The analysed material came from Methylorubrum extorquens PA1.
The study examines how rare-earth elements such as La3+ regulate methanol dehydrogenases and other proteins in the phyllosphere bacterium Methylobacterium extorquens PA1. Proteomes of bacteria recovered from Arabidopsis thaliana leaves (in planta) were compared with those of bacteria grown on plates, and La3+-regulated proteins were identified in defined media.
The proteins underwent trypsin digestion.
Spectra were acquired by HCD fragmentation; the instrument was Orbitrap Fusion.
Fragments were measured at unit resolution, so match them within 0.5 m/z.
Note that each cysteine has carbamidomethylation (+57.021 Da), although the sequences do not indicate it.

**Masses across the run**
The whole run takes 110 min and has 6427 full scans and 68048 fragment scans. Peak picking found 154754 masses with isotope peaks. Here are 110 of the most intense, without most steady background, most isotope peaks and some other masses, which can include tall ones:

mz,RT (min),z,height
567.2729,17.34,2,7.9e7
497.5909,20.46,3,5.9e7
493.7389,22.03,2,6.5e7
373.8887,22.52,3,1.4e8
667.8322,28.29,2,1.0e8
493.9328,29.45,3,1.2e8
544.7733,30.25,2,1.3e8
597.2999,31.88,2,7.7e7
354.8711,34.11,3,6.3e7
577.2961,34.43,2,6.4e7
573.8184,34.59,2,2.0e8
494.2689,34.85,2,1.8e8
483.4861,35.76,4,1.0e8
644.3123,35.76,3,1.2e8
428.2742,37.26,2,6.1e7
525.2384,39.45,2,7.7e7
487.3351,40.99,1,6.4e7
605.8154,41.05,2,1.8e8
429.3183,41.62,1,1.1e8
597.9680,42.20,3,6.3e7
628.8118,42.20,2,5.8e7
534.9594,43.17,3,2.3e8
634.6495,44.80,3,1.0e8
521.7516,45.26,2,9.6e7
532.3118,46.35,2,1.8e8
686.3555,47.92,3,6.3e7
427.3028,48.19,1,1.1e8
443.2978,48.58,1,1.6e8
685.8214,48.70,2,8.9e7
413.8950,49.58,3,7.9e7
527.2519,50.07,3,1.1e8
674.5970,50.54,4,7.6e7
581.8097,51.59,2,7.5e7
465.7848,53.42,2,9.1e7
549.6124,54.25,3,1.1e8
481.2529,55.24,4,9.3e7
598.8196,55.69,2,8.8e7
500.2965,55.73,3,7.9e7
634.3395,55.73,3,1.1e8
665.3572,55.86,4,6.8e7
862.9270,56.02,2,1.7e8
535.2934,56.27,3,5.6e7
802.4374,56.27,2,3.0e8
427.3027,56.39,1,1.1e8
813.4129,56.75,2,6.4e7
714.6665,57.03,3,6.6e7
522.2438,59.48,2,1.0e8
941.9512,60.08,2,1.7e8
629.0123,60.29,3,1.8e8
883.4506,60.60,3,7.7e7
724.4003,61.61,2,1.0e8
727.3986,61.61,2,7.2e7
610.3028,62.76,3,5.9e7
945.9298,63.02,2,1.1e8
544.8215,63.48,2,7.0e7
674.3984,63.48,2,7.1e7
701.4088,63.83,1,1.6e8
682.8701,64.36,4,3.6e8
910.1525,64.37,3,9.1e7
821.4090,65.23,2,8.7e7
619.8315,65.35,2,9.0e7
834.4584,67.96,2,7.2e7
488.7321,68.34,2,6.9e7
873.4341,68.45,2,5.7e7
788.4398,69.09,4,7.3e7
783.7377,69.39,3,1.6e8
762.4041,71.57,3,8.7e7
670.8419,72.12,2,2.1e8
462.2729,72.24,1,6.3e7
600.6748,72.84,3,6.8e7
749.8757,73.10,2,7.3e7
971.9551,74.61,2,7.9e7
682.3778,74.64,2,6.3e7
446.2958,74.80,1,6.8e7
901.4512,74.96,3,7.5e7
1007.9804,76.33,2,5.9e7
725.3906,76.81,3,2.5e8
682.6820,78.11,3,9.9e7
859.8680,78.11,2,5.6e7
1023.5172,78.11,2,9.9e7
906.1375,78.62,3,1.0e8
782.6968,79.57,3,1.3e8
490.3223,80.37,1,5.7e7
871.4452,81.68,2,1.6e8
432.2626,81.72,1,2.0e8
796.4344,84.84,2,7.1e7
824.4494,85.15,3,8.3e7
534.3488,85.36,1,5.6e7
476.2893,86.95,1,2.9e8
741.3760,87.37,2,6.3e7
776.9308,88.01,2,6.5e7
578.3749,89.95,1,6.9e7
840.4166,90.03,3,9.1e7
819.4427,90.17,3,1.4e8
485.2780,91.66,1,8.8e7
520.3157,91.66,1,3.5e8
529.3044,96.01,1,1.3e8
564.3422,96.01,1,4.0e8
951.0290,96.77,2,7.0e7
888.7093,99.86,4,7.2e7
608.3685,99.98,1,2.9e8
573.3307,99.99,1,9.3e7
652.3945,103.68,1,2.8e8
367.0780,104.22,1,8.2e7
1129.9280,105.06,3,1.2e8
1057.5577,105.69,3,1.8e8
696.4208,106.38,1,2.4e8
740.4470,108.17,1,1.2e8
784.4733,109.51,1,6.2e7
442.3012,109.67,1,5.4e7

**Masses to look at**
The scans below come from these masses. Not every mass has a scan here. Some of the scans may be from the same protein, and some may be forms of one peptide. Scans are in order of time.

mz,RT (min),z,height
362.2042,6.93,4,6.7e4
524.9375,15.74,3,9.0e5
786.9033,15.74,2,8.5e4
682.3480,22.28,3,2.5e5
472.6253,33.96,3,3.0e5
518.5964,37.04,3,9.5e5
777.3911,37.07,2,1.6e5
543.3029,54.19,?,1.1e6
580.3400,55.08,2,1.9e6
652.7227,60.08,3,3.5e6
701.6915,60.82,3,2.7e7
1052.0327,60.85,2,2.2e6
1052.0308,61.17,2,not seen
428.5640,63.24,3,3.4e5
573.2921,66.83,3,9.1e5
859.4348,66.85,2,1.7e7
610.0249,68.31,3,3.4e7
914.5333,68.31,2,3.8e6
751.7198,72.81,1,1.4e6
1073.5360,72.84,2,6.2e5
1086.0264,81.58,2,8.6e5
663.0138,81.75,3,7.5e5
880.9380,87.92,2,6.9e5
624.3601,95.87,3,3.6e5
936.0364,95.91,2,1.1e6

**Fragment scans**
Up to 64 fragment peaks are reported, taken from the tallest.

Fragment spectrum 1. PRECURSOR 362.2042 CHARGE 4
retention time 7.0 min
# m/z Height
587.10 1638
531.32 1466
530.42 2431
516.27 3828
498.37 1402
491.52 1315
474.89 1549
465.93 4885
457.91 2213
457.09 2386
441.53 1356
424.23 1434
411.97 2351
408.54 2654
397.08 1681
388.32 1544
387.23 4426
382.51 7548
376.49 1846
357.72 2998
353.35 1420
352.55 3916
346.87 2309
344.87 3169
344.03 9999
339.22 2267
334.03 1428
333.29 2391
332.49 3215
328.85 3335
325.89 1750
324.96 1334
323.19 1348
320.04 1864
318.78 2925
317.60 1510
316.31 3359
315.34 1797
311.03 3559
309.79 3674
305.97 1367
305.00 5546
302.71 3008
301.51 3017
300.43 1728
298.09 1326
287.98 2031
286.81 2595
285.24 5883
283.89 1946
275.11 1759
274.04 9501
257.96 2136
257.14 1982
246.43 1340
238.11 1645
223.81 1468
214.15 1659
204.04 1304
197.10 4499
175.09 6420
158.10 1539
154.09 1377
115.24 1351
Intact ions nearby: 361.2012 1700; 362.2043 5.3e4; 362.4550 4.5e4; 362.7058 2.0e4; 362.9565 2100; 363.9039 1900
Peptide matches:
- GRPYRGKDELVR, probability 99%
Identified fragments:
158.10 y1-17
175.09 y1
214.15 b2
257.14 y2-17
274.04 y2
344.03 b6^2
387.23 y3
388.32 y3 13C
465.93 b8^2
516.27 y4
530.42 b9^2

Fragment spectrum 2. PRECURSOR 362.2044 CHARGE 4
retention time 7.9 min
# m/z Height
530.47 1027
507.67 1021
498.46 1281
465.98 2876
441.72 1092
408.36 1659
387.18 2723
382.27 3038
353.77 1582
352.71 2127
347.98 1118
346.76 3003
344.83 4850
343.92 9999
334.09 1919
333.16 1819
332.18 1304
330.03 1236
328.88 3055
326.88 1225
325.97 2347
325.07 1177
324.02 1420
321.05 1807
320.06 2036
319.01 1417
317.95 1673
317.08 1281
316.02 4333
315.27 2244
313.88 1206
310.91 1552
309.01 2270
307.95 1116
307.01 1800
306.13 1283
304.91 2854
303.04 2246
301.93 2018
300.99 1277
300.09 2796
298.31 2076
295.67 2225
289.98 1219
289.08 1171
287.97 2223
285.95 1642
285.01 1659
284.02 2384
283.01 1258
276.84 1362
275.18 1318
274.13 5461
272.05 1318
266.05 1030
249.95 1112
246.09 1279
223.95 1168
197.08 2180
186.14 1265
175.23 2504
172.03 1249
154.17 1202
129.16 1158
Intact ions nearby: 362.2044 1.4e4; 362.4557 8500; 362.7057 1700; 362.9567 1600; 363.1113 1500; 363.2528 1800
Same precursor as scan 1. Shared peaks include that scan's b6^2, b8^2, b9^2, y1, y2 and y3.
Peptide matches:
- GRPYRGKDELVR, probability 98%
Identified fragments:
175.23 y1
186.14 a2
274.13 y2
316.02 b5^2 or y5^2
343.92 b6^2
387.18 y3
408.36 b7^2
465.98 b8^2
530.47 b9^2

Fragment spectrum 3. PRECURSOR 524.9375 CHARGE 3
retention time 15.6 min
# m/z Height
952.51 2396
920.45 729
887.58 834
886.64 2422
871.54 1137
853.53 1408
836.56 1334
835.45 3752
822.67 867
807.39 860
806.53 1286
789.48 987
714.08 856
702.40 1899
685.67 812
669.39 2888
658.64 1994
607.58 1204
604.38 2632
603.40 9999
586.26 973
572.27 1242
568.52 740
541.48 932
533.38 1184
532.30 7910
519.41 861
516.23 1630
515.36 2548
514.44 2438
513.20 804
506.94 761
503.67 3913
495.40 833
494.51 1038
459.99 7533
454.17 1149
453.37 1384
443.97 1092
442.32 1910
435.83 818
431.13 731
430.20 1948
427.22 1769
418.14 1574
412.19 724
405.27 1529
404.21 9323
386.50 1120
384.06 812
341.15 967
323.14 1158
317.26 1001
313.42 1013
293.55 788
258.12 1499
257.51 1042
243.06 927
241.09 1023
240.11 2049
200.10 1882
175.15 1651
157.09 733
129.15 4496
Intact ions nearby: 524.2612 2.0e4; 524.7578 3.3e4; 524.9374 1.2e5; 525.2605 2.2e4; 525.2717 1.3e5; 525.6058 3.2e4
Peptide matches:
- EQTAKEPSVAQSAAR, probability 99%
Identified fragments:
157.09 y1-18
175.15 y1
240.11 b2-18
258.12 b2
317.26 y3
341.15 b3-18
404.21 y4
405.27 y4 13C
412.19 b4-18
427.22 b8-18^2
430.20 b4
431.13 b4 13C
443.97 y9^2
532.30 y5
533.38 y5 13C
572.27 y11^2
603.40 y6
604.38 y6 13C
658.64 y13^2
702.40 y7
789.48 y8
871.54 b8
886.64 y9
887.58 y9 13C
952.51 b9-18

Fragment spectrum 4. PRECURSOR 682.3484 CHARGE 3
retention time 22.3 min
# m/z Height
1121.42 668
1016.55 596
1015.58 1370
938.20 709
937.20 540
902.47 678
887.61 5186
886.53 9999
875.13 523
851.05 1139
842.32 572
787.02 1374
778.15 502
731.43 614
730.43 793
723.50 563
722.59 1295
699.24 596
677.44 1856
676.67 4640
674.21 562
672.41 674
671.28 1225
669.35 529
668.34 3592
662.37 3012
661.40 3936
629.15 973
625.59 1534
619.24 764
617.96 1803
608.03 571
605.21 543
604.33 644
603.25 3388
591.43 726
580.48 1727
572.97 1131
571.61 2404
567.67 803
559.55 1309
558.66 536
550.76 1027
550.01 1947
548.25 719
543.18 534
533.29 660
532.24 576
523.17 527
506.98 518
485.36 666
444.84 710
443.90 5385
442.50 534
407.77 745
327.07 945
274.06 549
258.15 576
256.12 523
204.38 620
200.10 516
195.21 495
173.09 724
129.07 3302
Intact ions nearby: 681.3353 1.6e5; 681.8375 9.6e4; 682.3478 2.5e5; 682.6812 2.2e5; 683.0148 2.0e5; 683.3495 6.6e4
Relative to scan 3, the neutral mass is about 472.23 Da heavier. Recurring here: that scan's y5, y6 and y9^2. Moved by the same mass: that scan's b2 to 730.43 (b6 here), b4 to 902.47 (b8 here).
Peptide matches:
- (carb)-ETAKEQTAKEPSVAQSAAR, probability 85%
- anything else, probability 15%
Identified fragments:
173.09 b1
256.12 b2-18
274.06 b2
327.07 b3-18
443.90 y9^2
532.24 y5
567.67 y16^3
580.48 b10^2
603.25 y6
604.33 y6 13C
608.03 y12^2
629.15 b11^2
676.67 precursor-18^3
722.59 y14^2
730.43 b6
787.02 y15^2
851.05 y16^2
886.53 y9 or y17^2
902.47 b8
937.20 y18^2
1015.58 y10
1016.55 y10 13C

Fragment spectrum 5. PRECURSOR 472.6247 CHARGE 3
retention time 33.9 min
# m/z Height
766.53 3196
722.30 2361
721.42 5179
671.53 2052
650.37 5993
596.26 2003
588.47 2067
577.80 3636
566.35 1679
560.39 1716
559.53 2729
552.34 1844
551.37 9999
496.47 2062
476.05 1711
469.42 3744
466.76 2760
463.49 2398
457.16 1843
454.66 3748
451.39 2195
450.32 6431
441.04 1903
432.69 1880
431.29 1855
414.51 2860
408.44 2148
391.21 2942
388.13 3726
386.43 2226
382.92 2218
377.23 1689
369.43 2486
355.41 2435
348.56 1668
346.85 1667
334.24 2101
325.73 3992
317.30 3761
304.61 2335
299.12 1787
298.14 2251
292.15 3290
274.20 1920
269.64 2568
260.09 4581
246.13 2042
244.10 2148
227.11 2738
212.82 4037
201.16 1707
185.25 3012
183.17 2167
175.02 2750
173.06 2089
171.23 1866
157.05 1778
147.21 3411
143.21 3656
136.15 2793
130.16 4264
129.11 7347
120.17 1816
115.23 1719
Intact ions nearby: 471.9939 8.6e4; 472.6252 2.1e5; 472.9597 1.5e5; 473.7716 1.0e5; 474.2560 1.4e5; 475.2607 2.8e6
Peptide matches:
- KKIVPEAVYAGIK, probability 99%
Identified fragments:
129.11 y1-18 or b2^2
136.15 Imm-Y
147.21 y1
260.09 y2
317.30 y3
325.73 y6^2
348.56 b6^2
466.76 precursor-18^3
469.42 b4
551.37 y5
552.34 y5 13C
566.35 b5
650.37 y6
721.42 y7
722.30 y7 13C
766.53 b7

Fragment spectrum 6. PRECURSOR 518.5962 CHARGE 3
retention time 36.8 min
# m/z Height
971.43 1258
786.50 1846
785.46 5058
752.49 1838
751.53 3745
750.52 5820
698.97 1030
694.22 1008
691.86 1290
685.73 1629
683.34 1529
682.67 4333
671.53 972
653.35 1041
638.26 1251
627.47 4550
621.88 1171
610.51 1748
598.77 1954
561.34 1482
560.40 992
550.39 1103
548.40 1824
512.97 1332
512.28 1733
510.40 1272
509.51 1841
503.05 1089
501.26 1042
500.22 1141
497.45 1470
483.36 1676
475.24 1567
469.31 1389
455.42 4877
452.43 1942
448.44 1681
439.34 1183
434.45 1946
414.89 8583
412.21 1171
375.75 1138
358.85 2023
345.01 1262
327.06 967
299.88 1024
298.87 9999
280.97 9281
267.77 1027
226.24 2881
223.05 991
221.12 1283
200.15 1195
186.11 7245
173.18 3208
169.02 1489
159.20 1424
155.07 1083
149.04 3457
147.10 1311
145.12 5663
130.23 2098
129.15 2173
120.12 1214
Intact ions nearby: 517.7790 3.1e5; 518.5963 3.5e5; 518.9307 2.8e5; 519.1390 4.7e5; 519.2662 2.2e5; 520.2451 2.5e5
Peptide matches:
- TAQGPKWPQYYSK, probability 99%
Identified fragments:
129.15 y1-18
145.12 a2
147.10 y1
155.07 b2-18
159.20 Imm-W
173.18 b2
280.97 y4^2
455.42 b5
512.97 precursor-18^3
550.39 y8^2
560.40 y4
598.77 y9^2
627.47 y10^2
785.46 y6
786.50 y6 13C
971.43 y7

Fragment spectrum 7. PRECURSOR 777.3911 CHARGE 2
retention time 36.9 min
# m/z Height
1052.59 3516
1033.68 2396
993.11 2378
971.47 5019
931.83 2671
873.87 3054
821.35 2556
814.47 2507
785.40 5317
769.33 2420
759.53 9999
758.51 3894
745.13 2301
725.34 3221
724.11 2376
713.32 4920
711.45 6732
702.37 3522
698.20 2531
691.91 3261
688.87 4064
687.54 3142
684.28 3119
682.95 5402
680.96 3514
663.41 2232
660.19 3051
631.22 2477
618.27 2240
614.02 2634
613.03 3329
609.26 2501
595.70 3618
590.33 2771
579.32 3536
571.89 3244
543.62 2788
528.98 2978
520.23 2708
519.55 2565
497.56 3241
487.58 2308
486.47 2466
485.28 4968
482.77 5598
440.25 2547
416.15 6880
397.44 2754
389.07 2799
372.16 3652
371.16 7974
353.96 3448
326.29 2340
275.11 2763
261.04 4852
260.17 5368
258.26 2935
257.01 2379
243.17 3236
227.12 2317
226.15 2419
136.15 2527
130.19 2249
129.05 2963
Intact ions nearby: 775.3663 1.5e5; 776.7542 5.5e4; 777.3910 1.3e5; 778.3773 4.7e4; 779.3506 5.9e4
Peptide matches:
- TAQGPKWPQYYSK, probability 90%
Identified fragments:
129.05 y1-18
136.15 Imm-Y
397.44 y3
769.33 b7
785.40 y6
971.47 y7

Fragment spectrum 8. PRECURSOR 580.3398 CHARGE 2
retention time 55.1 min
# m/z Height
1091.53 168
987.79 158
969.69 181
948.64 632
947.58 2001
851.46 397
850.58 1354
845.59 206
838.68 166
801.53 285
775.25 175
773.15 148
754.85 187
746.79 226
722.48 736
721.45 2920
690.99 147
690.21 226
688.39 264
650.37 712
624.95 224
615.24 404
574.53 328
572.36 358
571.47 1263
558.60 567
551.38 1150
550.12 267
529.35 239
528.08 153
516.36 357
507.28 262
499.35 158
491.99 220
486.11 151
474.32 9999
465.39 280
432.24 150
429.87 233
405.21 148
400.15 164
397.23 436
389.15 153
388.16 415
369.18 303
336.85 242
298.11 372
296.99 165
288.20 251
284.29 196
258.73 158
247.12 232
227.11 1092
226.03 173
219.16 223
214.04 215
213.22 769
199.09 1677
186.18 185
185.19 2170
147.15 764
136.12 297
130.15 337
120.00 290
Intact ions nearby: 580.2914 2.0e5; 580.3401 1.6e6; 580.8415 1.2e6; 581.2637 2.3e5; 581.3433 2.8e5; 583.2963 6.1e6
Against scan 5, the neutral mass is about 256.19 Da lighter. The peaks in common include scan 5's y1, y5, y6 and y7. Moved by the same mass: that scan's b4 to 213.22 (b2 here).
Peptide matches:
- IVPEAVYAGIK, probability 99%
Identified fragments:
130.15 y1-17
136.12 Imm-Y
147.15 y1
185.19 a2
213.22 b2
388.16 y4
389.15 y4 13C
474.32 y9^2
551.38 y5
571.47 precursor-18^2
650.37 y6
721.45 y7
722.48 y7 13C
850.58 y8
851.46 y8 13C
947.58 y9
948.64 y9 13C

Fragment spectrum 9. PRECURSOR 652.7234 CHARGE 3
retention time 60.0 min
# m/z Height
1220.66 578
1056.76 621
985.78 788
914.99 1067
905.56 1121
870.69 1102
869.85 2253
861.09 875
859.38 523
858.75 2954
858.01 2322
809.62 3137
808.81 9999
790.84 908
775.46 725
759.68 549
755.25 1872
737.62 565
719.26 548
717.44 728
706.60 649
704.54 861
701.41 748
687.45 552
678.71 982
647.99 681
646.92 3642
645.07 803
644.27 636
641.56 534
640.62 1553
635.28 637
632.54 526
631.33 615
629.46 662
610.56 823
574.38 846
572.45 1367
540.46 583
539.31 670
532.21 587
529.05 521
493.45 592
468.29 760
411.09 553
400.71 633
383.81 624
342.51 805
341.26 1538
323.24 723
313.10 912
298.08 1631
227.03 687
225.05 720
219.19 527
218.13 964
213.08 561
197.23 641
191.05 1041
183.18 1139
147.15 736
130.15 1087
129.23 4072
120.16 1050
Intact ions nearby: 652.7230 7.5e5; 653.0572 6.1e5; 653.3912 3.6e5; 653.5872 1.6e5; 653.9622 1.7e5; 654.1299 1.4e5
Peptide matches:
- KIVPEAVYAGIKDQIIAK, probability 99%
Identified fragments:
129.23 y1-18
147.15 y1
218.13 y2
313.10 y3-18 or a3
341.26 b3
493.45 y9^2
529.05 y10^2
572.45 y5
610.56 y11^2
646.92 precursor-18^3
687.45 y6
737.62 b7
808.81 y15^2
858.01 y16^2
861.09 b16-18^2
869.85 b16^2
905.56 b17^2 or y17-18^2
914.99 y17^2
985.78 y9
1056.76 y10

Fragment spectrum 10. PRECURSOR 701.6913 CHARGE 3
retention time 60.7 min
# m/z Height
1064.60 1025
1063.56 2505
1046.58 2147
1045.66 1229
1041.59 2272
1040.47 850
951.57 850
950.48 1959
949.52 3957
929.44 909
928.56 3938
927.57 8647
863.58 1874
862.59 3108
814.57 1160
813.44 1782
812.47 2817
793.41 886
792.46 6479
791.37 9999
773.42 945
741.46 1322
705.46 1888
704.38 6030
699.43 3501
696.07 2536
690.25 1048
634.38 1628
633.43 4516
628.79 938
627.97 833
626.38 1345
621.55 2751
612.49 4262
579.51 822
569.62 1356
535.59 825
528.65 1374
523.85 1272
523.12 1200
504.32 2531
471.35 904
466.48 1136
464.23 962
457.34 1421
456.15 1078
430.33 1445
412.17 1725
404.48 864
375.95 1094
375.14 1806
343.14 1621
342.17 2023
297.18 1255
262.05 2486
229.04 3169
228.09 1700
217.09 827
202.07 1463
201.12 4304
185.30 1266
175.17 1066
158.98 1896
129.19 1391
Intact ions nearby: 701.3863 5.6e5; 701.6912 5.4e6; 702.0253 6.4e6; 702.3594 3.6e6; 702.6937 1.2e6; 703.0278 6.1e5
Peptide matches:
- ADAKAELIDINSASAEELSR, probability 99%
Identified fragments:
175.17 y1
229.04 b5^2
457.34 b5
504.32 y4
612.49 b12-18^2
621.55 b12^2
633.43 y5
634.38 y5 13C
696.07 precursor-18^3
699.43 b7
704.38 y6
705.46 y6 13C
773.42 y7-18
791.37 y7
792.46 y7 13C
812.47 b8
813.44 b8 13C
862.59 y8
863.58 y8 13C
927.57 b9
928.56 b9 13C
949.52 y9
950.48 y9 13C
1046.58 y10-17
1063.56 y10
1064.60 y10 13C

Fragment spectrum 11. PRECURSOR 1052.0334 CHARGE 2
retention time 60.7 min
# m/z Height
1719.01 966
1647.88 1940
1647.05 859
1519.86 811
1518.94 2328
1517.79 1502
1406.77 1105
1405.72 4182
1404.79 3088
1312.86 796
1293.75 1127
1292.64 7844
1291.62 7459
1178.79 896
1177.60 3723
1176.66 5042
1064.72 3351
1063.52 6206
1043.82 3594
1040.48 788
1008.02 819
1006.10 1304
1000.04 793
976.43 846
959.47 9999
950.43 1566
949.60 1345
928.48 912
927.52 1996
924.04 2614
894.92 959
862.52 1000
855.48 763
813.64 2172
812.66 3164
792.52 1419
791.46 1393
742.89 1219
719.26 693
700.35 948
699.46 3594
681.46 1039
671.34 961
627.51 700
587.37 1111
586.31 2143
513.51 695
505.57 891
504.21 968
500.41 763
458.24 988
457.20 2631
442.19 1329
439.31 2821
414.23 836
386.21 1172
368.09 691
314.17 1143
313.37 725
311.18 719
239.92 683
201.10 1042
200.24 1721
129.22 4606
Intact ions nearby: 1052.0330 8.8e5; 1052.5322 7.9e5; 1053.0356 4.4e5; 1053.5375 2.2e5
Same neutral mass as scan 10, at another charge and at about the same time. Shared peaks include scan 10's b7, b8, b9, y4, y7, y8, y9 and y10.
Peptide matches:
- ADAKAELIDINSASAEELSR, probability 99%
Identified fragments:
368.09 b4-18
386.21 b4
439.31 b5-18
457.20 b5
458.24 b5 13C
504.21 y4
586.31 b6
587.37 b6 13C
671.34 a7
681.46 b7-18
699.46 b7
700.35 b7 13C
791.46 y7
812.66 b8
862.52 y8
927.52 b9
928.48 b9 13C
949.60 y9
959.47 y18^2
1040.48 b10
1063.52 y10
1176.66 y11
1177.60 y11 13C
1291.62 y12
1312.86 b13
1404.79 y13
1517.79 y14

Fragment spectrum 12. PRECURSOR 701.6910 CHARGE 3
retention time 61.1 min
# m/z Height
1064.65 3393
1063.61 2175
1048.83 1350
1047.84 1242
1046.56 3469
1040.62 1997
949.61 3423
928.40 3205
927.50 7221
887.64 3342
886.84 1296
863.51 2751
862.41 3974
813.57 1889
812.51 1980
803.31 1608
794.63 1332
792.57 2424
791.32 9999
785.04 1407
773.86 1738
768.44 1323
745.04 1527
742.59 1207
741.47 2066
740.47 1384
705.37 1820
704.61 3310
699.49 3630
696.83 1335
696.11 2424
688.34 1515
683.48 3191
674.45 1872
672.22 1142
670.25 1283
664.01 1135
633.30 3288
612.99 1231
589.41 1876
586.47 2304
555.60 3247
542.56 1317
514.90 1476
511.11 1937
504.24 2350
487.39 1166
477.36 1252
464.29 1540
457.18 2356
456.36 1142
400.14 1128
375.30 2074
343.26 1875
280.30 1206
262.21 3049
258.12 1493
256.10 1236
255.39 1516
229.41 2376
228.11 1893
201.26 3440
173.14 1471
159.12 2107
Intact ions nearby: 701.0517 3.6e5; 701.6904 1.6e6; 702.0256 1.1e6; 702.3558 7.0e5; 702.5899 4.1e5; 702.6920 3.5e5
The same precursor as scan 10 and at about the same time. The peaks in common include scan 10's b9, y4, y5, y6, y7, y8, y9 and y10.
Peptide matches:
- ADAKAELIDINSASAEELSR, probability 99%
Identified fragments:
159.12 a2
229.41 b5^2
258.12 b3
262.21 y2
375.30 y3
457.18 b5
464.29 b9^2
487.39 y4-17
504.24 y4
586.47 b6
633.30 y5
696.11 precursor-18^3
699.49 b7
704.61 y6
791.32 y7
812.51 b8
862.41 y8
863.51 y8 13C
927.50 b9
928.40 b9 13C
949.61 y9
1040.62 b10
1063.61 y10

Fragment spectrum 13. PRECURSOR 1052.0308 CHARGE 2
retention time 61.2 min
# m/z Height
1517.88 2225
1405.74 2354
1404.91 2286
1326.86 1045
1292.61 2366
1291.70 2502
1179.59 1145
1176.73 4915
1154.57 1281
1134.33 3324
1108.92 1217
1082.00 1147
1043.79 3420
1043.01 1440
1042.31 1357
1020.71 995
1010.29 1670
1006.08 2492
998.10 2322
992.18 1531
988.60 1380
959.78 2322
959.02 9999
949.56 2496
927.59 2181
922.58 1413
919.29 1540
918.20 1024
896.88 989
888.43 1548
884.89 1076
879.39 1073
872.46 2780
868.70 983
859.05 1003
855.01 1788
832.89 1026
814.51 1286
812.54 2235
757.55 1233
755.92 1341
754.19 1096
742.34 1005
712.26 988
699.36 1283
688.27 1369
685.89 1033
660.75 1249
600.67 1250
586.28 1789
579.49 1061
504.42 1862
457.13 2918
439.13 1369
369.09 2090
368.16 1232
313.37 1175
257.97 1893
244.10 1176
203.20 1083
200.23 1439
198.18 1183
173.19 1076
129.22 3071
Same neutral mass as scan 12, in a different charge state and at about the same time. Shared peaks include that scan's b3, b5, b6, b7, b8, b9, y4 and y9.
Peptide matches:
- ADAKAELIDINSASAEELSR, probability 99%
Identified fragments:
257.97 b3
368.16 b4-18
369.09 b4-17
457.13 b5
504.42 y4
586.28 b6
699.36 b7
812.54 b8
927.59 b9
949.56 y9
959.02 y18^2
1043.01 precursor-18^2
1154.57 b11
1176.73 y11
1291.70 y12
1292.61 y12 13C
1404.91 y13
1405.74 y13 13C
1517.88 y14

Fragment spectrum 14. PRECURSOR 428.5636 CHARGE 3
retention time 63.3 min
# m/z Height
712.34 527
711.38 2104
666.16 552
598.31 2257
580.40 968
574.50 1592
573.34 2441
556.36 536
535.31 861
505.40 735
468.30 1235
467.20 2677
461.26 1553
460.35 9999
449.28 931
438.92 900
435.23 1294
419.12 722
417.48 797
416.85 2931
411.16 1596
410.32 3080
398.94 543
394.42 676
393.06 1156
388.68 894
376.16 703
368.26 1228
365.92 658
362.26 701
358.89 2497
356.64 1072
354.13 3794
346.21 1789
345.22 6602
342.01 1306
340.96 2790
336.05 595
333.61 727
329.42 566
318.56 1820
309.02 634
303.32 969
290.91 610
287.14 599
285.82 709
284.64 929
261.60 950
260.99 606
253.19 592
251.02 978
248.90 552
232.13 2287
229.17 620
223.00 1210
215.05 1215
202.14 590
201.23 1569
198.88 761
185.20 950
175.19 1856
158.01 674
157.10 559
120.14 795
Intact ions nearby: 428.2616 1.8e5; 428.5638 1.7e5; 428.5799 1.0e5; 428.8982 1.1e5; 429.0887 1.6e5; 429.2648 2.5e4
Peptide matches:
- SEHLMLLDLGR, probability 99%
Identified fragments:
157.10 y1-18
175.19 y1
232.13 y2
287.14 y5^2
345.22 y3
354.13 b3
356.64 b6^2 or y9^3
460.35 y4
461.26 y4 13C
467.20 b4
556.36 y5-17
573.34 y5
598.31 b5
711.38 b6
712.34 b6 13C

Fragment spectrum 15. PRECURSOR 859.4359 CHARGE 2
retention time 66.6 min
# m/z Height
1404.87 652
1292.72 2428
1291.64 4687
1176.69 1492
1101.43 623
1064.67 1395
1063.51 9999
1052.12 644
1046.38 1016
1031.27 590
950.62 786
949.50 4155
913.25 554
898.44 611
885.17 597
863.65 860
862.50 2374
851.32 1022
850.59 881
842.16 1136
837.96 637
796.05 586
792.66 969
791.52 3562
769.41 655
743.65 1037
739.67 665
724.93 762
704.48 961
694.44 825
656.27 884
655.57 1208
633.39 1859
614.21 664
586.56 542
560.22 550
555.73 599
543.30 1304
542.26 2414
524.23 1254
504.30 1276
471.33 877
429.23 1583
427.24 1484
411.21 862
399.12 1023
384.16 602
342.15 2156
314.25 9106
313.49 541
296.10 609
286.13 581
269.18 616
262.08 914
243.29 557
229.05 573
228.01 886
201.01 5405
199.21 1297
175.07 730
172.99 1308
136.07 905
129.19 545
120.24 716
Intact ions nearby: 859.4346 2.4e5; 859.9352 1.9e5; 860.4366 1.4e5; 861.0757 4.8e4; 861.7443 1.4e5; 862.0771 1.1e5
Relative to scan 13, the neutral mass is about 385.19 Da lighter. The peaks in common include scan 13's y4, y9, y11, y12 and y13. Shifted by that mass: that scan's b6 to 201.01 (b2 here), b7 to 314.25 (b3 here), b8 to 427.24 (b4 here), b9 to 542.26 (b5 here), b11 to 769.41 (b7 here).
Peptide matches:
- AELIDINSASAEELSR, probability 99%
Identified fragments:
172.99 a2
175.07 y1
201.01 b2
262.08 y2
286.13 a3
296.10 b3-18
314.25 b3
427.24 b4
504.30 y4
524.23 b5-18
542.26 b5
633.39 y5
655.57 b6
704.48 y6
769.41 b7
791.52 y7
792.66 y7 13C
850.59 precursor-18^2
862.50 y8
863.65 y8 13C
949.50 y9
950.62 y9 13C
1063.51 y10
1064.67 y10 13C
1176.69 y11
1291.64 y12
1292.72 y12 13C
1404.87 y13

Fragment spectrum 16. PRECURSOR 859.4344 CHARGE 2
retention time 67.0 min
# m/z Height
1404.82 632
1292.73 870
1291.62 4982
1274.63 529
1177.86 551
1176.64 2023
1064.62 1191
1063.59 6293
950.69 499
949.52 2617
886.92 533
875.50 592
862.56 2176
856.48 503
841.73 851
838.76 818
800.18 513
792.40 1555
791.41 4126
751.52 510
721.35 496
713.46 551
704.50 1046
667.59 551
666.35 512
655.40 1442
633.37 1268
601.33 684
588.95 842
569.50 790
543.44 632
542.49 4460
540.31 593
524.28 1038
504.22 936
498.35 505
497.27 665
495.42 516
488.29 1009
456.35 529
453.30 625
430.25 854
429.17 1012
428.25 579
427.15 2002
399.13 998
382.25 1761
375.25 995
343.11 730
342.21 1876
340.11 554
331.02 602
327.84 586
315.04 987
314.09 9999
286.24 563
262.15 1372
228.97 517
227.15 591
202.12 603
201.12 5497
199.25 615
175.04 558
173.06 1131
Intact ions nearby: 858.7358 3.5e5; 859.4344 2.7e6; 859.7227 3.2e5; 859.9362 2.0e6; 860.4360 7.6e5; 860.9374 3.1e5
Same precursor as scan 15 and at about the same time. The peaks in common include that scan's y6, y7, y8, y9, y10, y11, y12 and y13.
Peptide matches:
- AELIDINSASAEELSR, probability 99%
Identified fragments:
173.06 a2
175.04 y1
201.12 b2
262.15 y2
286.24 a3
314.09 b3
375.25 y3
427.15 b4
428.25 b4 13C
504.22 y4
524.28 b5-18
542.49 b5
543.44 b5 13C
588.95 y11^2
633.37 y5
655.40 b6
704.50 y6
751.52 b7-18
791.41 y7
792.40 y7 13C
856.48 b8
862.56 y8
949.52 y9
950.69 y9 13C
1063.59 y10
1064.62 y10 13C
1176.64 y11
1274.63 y12-17
1291.62 y12
1292.73 y12 13C
1404.82 y13

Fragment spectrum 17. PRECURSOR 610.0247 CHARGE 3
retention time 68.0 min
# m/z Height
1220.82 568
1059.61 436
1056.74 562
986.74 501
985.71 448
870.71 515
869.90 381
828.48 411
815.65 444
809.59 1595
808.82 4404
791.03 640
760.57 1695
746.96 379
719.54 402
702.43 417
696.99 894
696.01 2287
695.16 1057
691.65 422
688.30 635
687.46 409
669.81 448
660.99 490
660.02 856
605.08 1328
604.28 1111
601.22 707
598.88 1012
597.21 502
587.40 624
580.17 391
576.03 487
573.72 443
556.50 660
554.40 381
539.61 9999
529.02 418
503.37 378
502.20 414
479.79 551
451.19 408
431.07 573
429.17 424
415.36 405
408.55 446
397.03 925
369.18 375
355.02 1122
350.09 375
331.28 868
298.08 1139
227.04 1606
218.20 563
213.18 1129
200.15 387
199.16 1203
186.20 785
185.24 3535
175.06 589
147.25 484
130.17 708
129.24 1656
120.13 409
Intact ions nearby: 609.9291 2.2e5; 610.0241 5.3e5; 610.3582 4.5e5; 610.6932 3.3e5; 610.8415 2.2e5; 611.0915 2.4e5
Against scan 9, this peptide measures about 128.10 Da lighter. The peaks in common include scan 9's y1, y2, y6, y9, y10, y10^2 and y15^2. Moved by the same mass: scan 9's b3 to 213.18 (b2 here).
Peptide matches:
- IVPEAVYAGIKDQIIAK, probability 99%
Identified fragments:
129.24 y1-18
147.25 y1
185.24 a2
213.18 b2
218.20 y2
331.28 y3
529.02 y10^2
539.61 y15^3
554.40 y5-18
604.28 precursor-18^3
660.02 y12^2
687.46 y6
695.16 y13^2
808.82 y15^2
815.65 y7
985.71 y9
1056.74 y10

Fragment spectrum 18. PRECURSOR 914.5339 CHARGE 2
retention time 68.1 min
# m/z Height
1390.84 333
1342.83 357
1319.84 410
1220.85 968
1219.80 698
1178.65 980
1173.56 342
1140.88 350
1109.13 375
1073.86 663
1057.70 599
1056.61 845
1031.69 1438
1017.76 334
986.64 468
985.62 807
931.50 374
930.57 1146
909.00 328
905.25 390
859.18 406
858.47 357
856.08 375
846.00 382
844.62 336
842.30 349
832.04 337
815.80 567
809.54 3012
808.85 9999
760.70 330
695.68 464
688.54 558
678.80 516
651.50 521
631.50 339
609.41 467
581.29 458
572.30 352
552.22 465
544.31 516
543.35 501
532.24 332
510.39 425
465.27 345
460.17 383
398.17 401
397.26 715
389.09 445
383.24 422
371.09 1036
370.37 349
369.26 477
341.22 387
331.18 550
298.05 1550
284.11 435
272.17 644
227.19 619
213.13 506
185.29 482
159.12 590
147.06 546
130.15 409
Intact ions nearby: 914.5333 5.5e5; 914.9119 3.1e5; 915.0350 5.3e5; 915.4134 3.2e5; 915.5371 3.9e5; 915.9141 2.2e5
The same neutral mass as scan 17, in a different charge state and at about the same time. Shared peaks include scan 17's b2, y1, y3, y9, y10 and y15^2.
Peptide matches:
- IVPEAVYAGIKDQIIAK, probability 99%
Identified fragments:
130.15 y1-17
147.06 y1
185.29 a2
213.13 b2
331.18 y3
510.39 b5
572.30 y5
581.29 a6
609.41 b6
808.85 y15^2
985.62 y9
986.64 y9 13C
1056.61 y10
1057.70 y10 13C
1219.80 y11

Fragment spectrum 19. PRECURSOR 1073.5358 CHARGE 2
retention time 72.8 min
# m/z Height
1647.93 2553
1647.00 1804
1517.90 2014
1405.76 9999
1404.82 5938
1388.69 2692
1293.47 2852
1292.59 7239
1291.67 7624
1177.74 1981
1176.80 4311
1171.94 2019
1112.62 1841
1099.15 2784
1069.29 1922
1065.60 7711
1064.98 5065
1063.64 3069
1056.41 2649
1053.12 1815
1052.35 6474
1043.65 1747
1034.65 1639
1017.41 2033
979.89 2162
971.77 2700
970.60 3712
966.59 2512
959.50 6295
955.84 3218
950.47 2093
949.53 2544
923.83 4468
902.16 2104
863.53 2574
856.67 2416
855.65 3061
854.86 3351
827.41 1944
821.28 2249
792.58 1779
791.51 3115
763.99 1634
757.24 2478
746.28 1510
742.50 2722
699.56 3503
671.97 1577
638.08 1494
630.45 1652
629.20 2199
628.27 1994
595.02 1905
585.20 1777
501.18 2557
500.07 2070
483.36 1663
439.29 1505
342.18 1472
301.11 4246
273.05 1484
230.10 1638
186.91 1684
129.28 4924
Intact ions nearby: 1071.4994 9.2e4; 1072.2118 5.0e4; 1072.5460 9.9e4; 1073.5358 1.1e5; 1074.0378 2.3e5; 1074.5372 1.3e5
Compared with scan 11, this peptide measures about 43.00 Da heavier. Shared peaks include scan 11's y7, y9, y10, y11, y12, y13 and y14. Moved by the same mass: that scan's b7 to 742.50, b9 to 970.60.
Peptide matches:
- (carb)-ADAKAELIDINSASAEELSR, probability 70%
- anything else, probability 30%
Identified fragments:
230.10 b2
301.11 b3
483.36 b5-17
742.50 b7
791.51 y7
792.58 y7 13C
923.83 y17^2
949.53 y9
970.60 b9
971.77 b9 13C
1063.64 y10
1064.98 precursor-18^2
1176.80 y11
1177.74 y11 13C
1291.67 y12
1292.59 y12 13C
1404.82 y13
1517.90 y14
1647.00 y15

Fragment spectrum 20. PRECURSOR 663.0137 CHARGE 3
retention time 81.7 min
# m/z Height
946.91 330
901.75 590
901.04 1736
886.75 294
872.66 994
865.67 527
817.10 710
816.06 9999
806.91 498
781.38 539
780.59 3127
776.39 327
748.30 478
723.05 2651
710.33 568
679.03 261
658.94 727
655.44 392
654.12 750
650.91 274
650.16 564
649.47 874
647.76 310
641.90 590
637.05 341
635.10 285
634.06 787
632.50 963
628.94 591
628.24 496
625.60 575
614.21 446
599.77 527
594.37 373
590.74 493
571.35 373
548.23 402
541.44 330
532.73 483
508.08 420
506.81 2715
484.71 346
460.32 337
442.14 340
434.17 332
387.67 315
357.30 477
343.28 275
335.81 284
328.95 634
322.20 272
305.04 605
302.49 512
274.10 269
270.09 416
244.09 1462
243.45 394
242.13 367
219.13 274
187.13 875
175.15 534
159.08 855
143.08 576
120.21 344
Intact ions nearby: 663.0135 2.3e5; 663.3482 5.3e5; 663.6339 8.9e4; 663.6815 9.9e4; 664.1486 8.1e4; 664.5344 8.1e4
Peptide matches:
- DAGLADFVADERAPLASLR, probability 99%
Identified fragments:
120.21 Imm-F
159.08 a2
175.15 y1
187.13 b2
244.09 b3
506.81 y9^2
649.47 y12^2
723.05 y13^2
780.59 y14^2
816.06 y15^2
872.66 y16^2
901.04 y17^2

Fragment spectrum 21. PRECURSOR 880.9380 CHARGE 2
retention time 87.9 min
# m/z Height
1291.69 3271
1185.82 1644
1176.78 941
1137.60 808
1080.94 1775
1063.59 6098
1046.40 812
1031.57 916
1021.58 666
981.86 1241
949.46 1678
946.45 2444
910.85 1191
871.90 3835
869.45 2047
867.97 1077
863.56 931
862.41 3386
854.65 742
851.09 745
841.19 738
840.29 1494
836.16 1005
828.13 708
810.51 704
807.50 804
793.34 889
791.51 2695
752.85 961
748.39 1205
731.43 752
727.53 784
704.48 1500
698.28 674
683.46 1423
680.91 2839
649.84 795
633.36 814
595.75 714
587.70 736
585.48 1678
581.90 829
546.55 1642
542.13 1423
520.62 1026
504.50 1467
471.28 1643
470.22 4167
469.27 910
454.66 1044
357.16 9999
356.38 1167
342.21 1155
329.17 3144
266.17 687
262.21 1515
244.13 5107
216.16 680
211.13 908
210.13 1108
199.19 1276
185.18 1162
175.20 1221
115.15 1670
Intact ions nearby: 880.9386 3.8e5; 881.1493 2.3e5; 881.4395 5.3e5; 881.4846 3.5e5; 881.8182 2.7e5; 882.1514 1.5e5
Relative to scan 15, the neutral mass is about 43.00 Da heavier. Shared peaks include scan 15's y5, y6, y7, y8, y9, y10, y11 and y12. Shifted by that mass: scan 15's b2 to 244.13, b3 to 357.16, b4 to 470.22, b5 to 585.48, b6 to 698.28.
Peptide matches:
- (carb)-AELIDINSASAEELSR, probability 90%
Identified fragments:
115.15 b1
175.20 y1
216.16 a2
244.13 b2
262.21 y2
329.17 a3
357.16 b3
470.22 b4
471.28 b4 13C
504.50 y4
585.48 b5
633.36 y5
698.28 b6
704.48 y6
791.51 y7
862.41 y8
863.56 y8 13C
871.90 precursor-18^2
949.46 y9
1063.59 y10
1176.78 y11
1291.69 y12

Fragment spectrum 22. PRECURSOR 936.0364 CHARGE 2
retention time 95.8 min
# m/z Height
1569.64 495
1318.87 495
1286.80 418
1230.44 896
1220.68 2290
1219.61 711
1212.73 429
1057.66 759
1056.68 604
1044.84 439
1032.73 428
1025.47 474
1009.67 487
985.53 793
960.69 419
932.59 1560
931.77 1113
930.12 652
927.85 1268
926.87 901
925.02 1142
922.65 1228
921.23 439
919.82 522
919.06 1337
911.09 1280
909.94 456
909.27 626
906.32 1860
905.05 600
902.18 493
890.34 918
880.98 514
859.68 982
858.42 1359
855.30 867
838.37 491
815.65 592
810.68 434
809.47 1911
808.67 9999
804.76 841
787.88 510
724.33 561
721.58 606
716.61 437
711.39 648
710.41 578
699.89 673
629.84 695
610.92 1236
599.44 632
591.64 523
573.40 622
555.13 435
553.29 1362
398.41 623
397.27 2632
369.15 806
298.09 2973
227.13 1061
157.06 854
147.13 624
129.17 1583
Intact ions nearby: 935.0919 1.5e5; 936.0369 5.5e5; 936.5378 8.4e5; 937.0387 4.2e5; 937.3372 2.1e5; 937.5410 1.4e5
Relative to scan 18, this peptide measures about 43.00 Da heavier. Shared peaks include that scan's y1, y9, y11 and y15^2. Moved by the same mass: scan 18's b5 to 553.29.
Peptide matches:
- (carb)-IVPEAVYAGIKDQIIAK, probability 90%
Identified fragments:
129.17 a1 or y1-18
147.13 y1
157.06 b1
553.29 b5
808.67 y15^2
858.42 a8 or y16^2
926.87 precursor-18^2
927.85 precursor-17^2
985.53 y9
1219.61 y11
1318.87 y12

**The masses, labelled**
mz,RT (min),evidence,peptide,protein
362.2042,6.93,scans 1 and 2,GRPYRGKDELVR,Helix-hairpin-helix domain-containing protein (A0A1P8QU88)
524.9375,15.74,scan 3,EQTAKEPSVAQSAAR,Uncharacterized protein (A0A1S1P399)
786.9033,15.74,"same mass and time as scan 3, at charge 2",EQTAKEPSVAQSAAR,Uncharacterized protein (A0A1S1P399)
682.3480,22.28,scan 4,(carb)-ETAKEQTAKEPSVAQSAAR,Uncharacterized protein (A0A1S1P399)
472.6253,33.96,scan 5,KKIVPEAVYAGIK,Helix-hairpin-helix domain-containing protein (A0A1P8QU88)
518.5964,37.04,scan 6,TAQGPKWPQYYSK,Uncharacterized protein (A0A1S1P399)
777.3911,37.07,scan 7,TAQGPKWPQYYSK,Uncharacterized protein (A0A1S1P399)
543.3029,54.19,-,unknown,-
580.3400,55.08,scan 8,IVPEAVYAGIK,Helix-hairpin-helix domain-containing protein (A0A1P8QU88)
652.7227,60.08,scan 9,KIVPEAVYAGIKDQIIAK,Helix-hairpin-helix domain-containing protein (A0A1P8QU88)
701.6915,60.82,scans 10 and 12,ADAKAELIDINSASAEELSR,Helix-hairpin-helix domain-containing protein (A0A1P8QU88)
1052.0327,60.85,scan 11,ADAKAELIDINSASAEELSR,Helix-hairpin-helix domain-containing protein (A0A1P8QU88)
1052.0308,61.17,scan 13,ADAKAELIDINSASAEELSR,Helix-hairpin-helix domain-containing protein (A0A1P8QU88)
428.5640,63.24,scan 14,SEHLMLLDLGR,trpE
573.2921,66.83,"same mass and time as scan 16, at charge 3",AELIDINSASAEELSR,Helix-hairpin-helix domain-containing protein (A0A1P8QU88)
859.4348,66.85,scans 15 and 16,AELIDINSASAEELSR,Helix-hairpin-helix domain-containing protein (A0A1P8QU88)
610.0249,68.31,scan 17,IVPEAVYAGIKDQIIAK,Helix-hairpin-helix domain-containing protein (A0A1P8QU88)
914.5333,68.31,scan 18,IVPEAVYAGIKDQIIAK,Helix-hairpin-helix domain-containing protein (A0A1P8QU88)
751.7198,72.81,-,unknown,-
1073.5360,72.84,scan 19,(carb)-ADAKAELIDINSASAEELSR (uncertain),"Helix-hairpin-helix domain-containing protein (A0A1P8QU88), if the peptide is right"
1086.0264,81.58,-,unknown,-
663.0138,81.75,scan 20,DAGLADFVADERAPLASLR,trpE
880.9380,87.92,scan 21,(carb)-AELIDINSASAEELSR,Helix-hairpin-helix domain-containing protein (A0A1P8QU88)
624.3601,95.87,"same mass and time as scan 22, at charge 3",(carb)-IVPEAVYAGIKDQIIAK,Helix-hairpin-helix domain-containing protein (A0A1P8QU88)
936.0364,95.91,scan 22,(carb)-IVPEAVYAGIKDQIIAK,Helix-hairpin-helix domain-containing protein (A0A1P8QU88)

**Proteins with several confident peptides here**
- Scans 1, 2, 5, 8, 9, 10, 11, 12, 13, 15, 16, 17, 18, 21 and 22: 7 peptides of Helix-hairpin-helix domain-containing protein (KEC54_14150, A0A1P8QU88, Methylorubrum extorquens). These scans cover residues 55-74 and 89-119 of its 121 residues. Scan 19 may belong here too.
- Scans 3, 4, 6 and 7: 3 peptides of Uncharacterized protein (BK022_21845, A0A1S1P399, Methylorubrum extorquens). These scans cover residues 34-52 and 71-83 of its 93 residues.
- Scans 14 and 20: 2 peptides of Anthranilate synthase component 1 (trpE, A0AAX3WET3, Methylorubrum extorquens). These scans cover residues 85-103 and 342-352 of its 506 residues.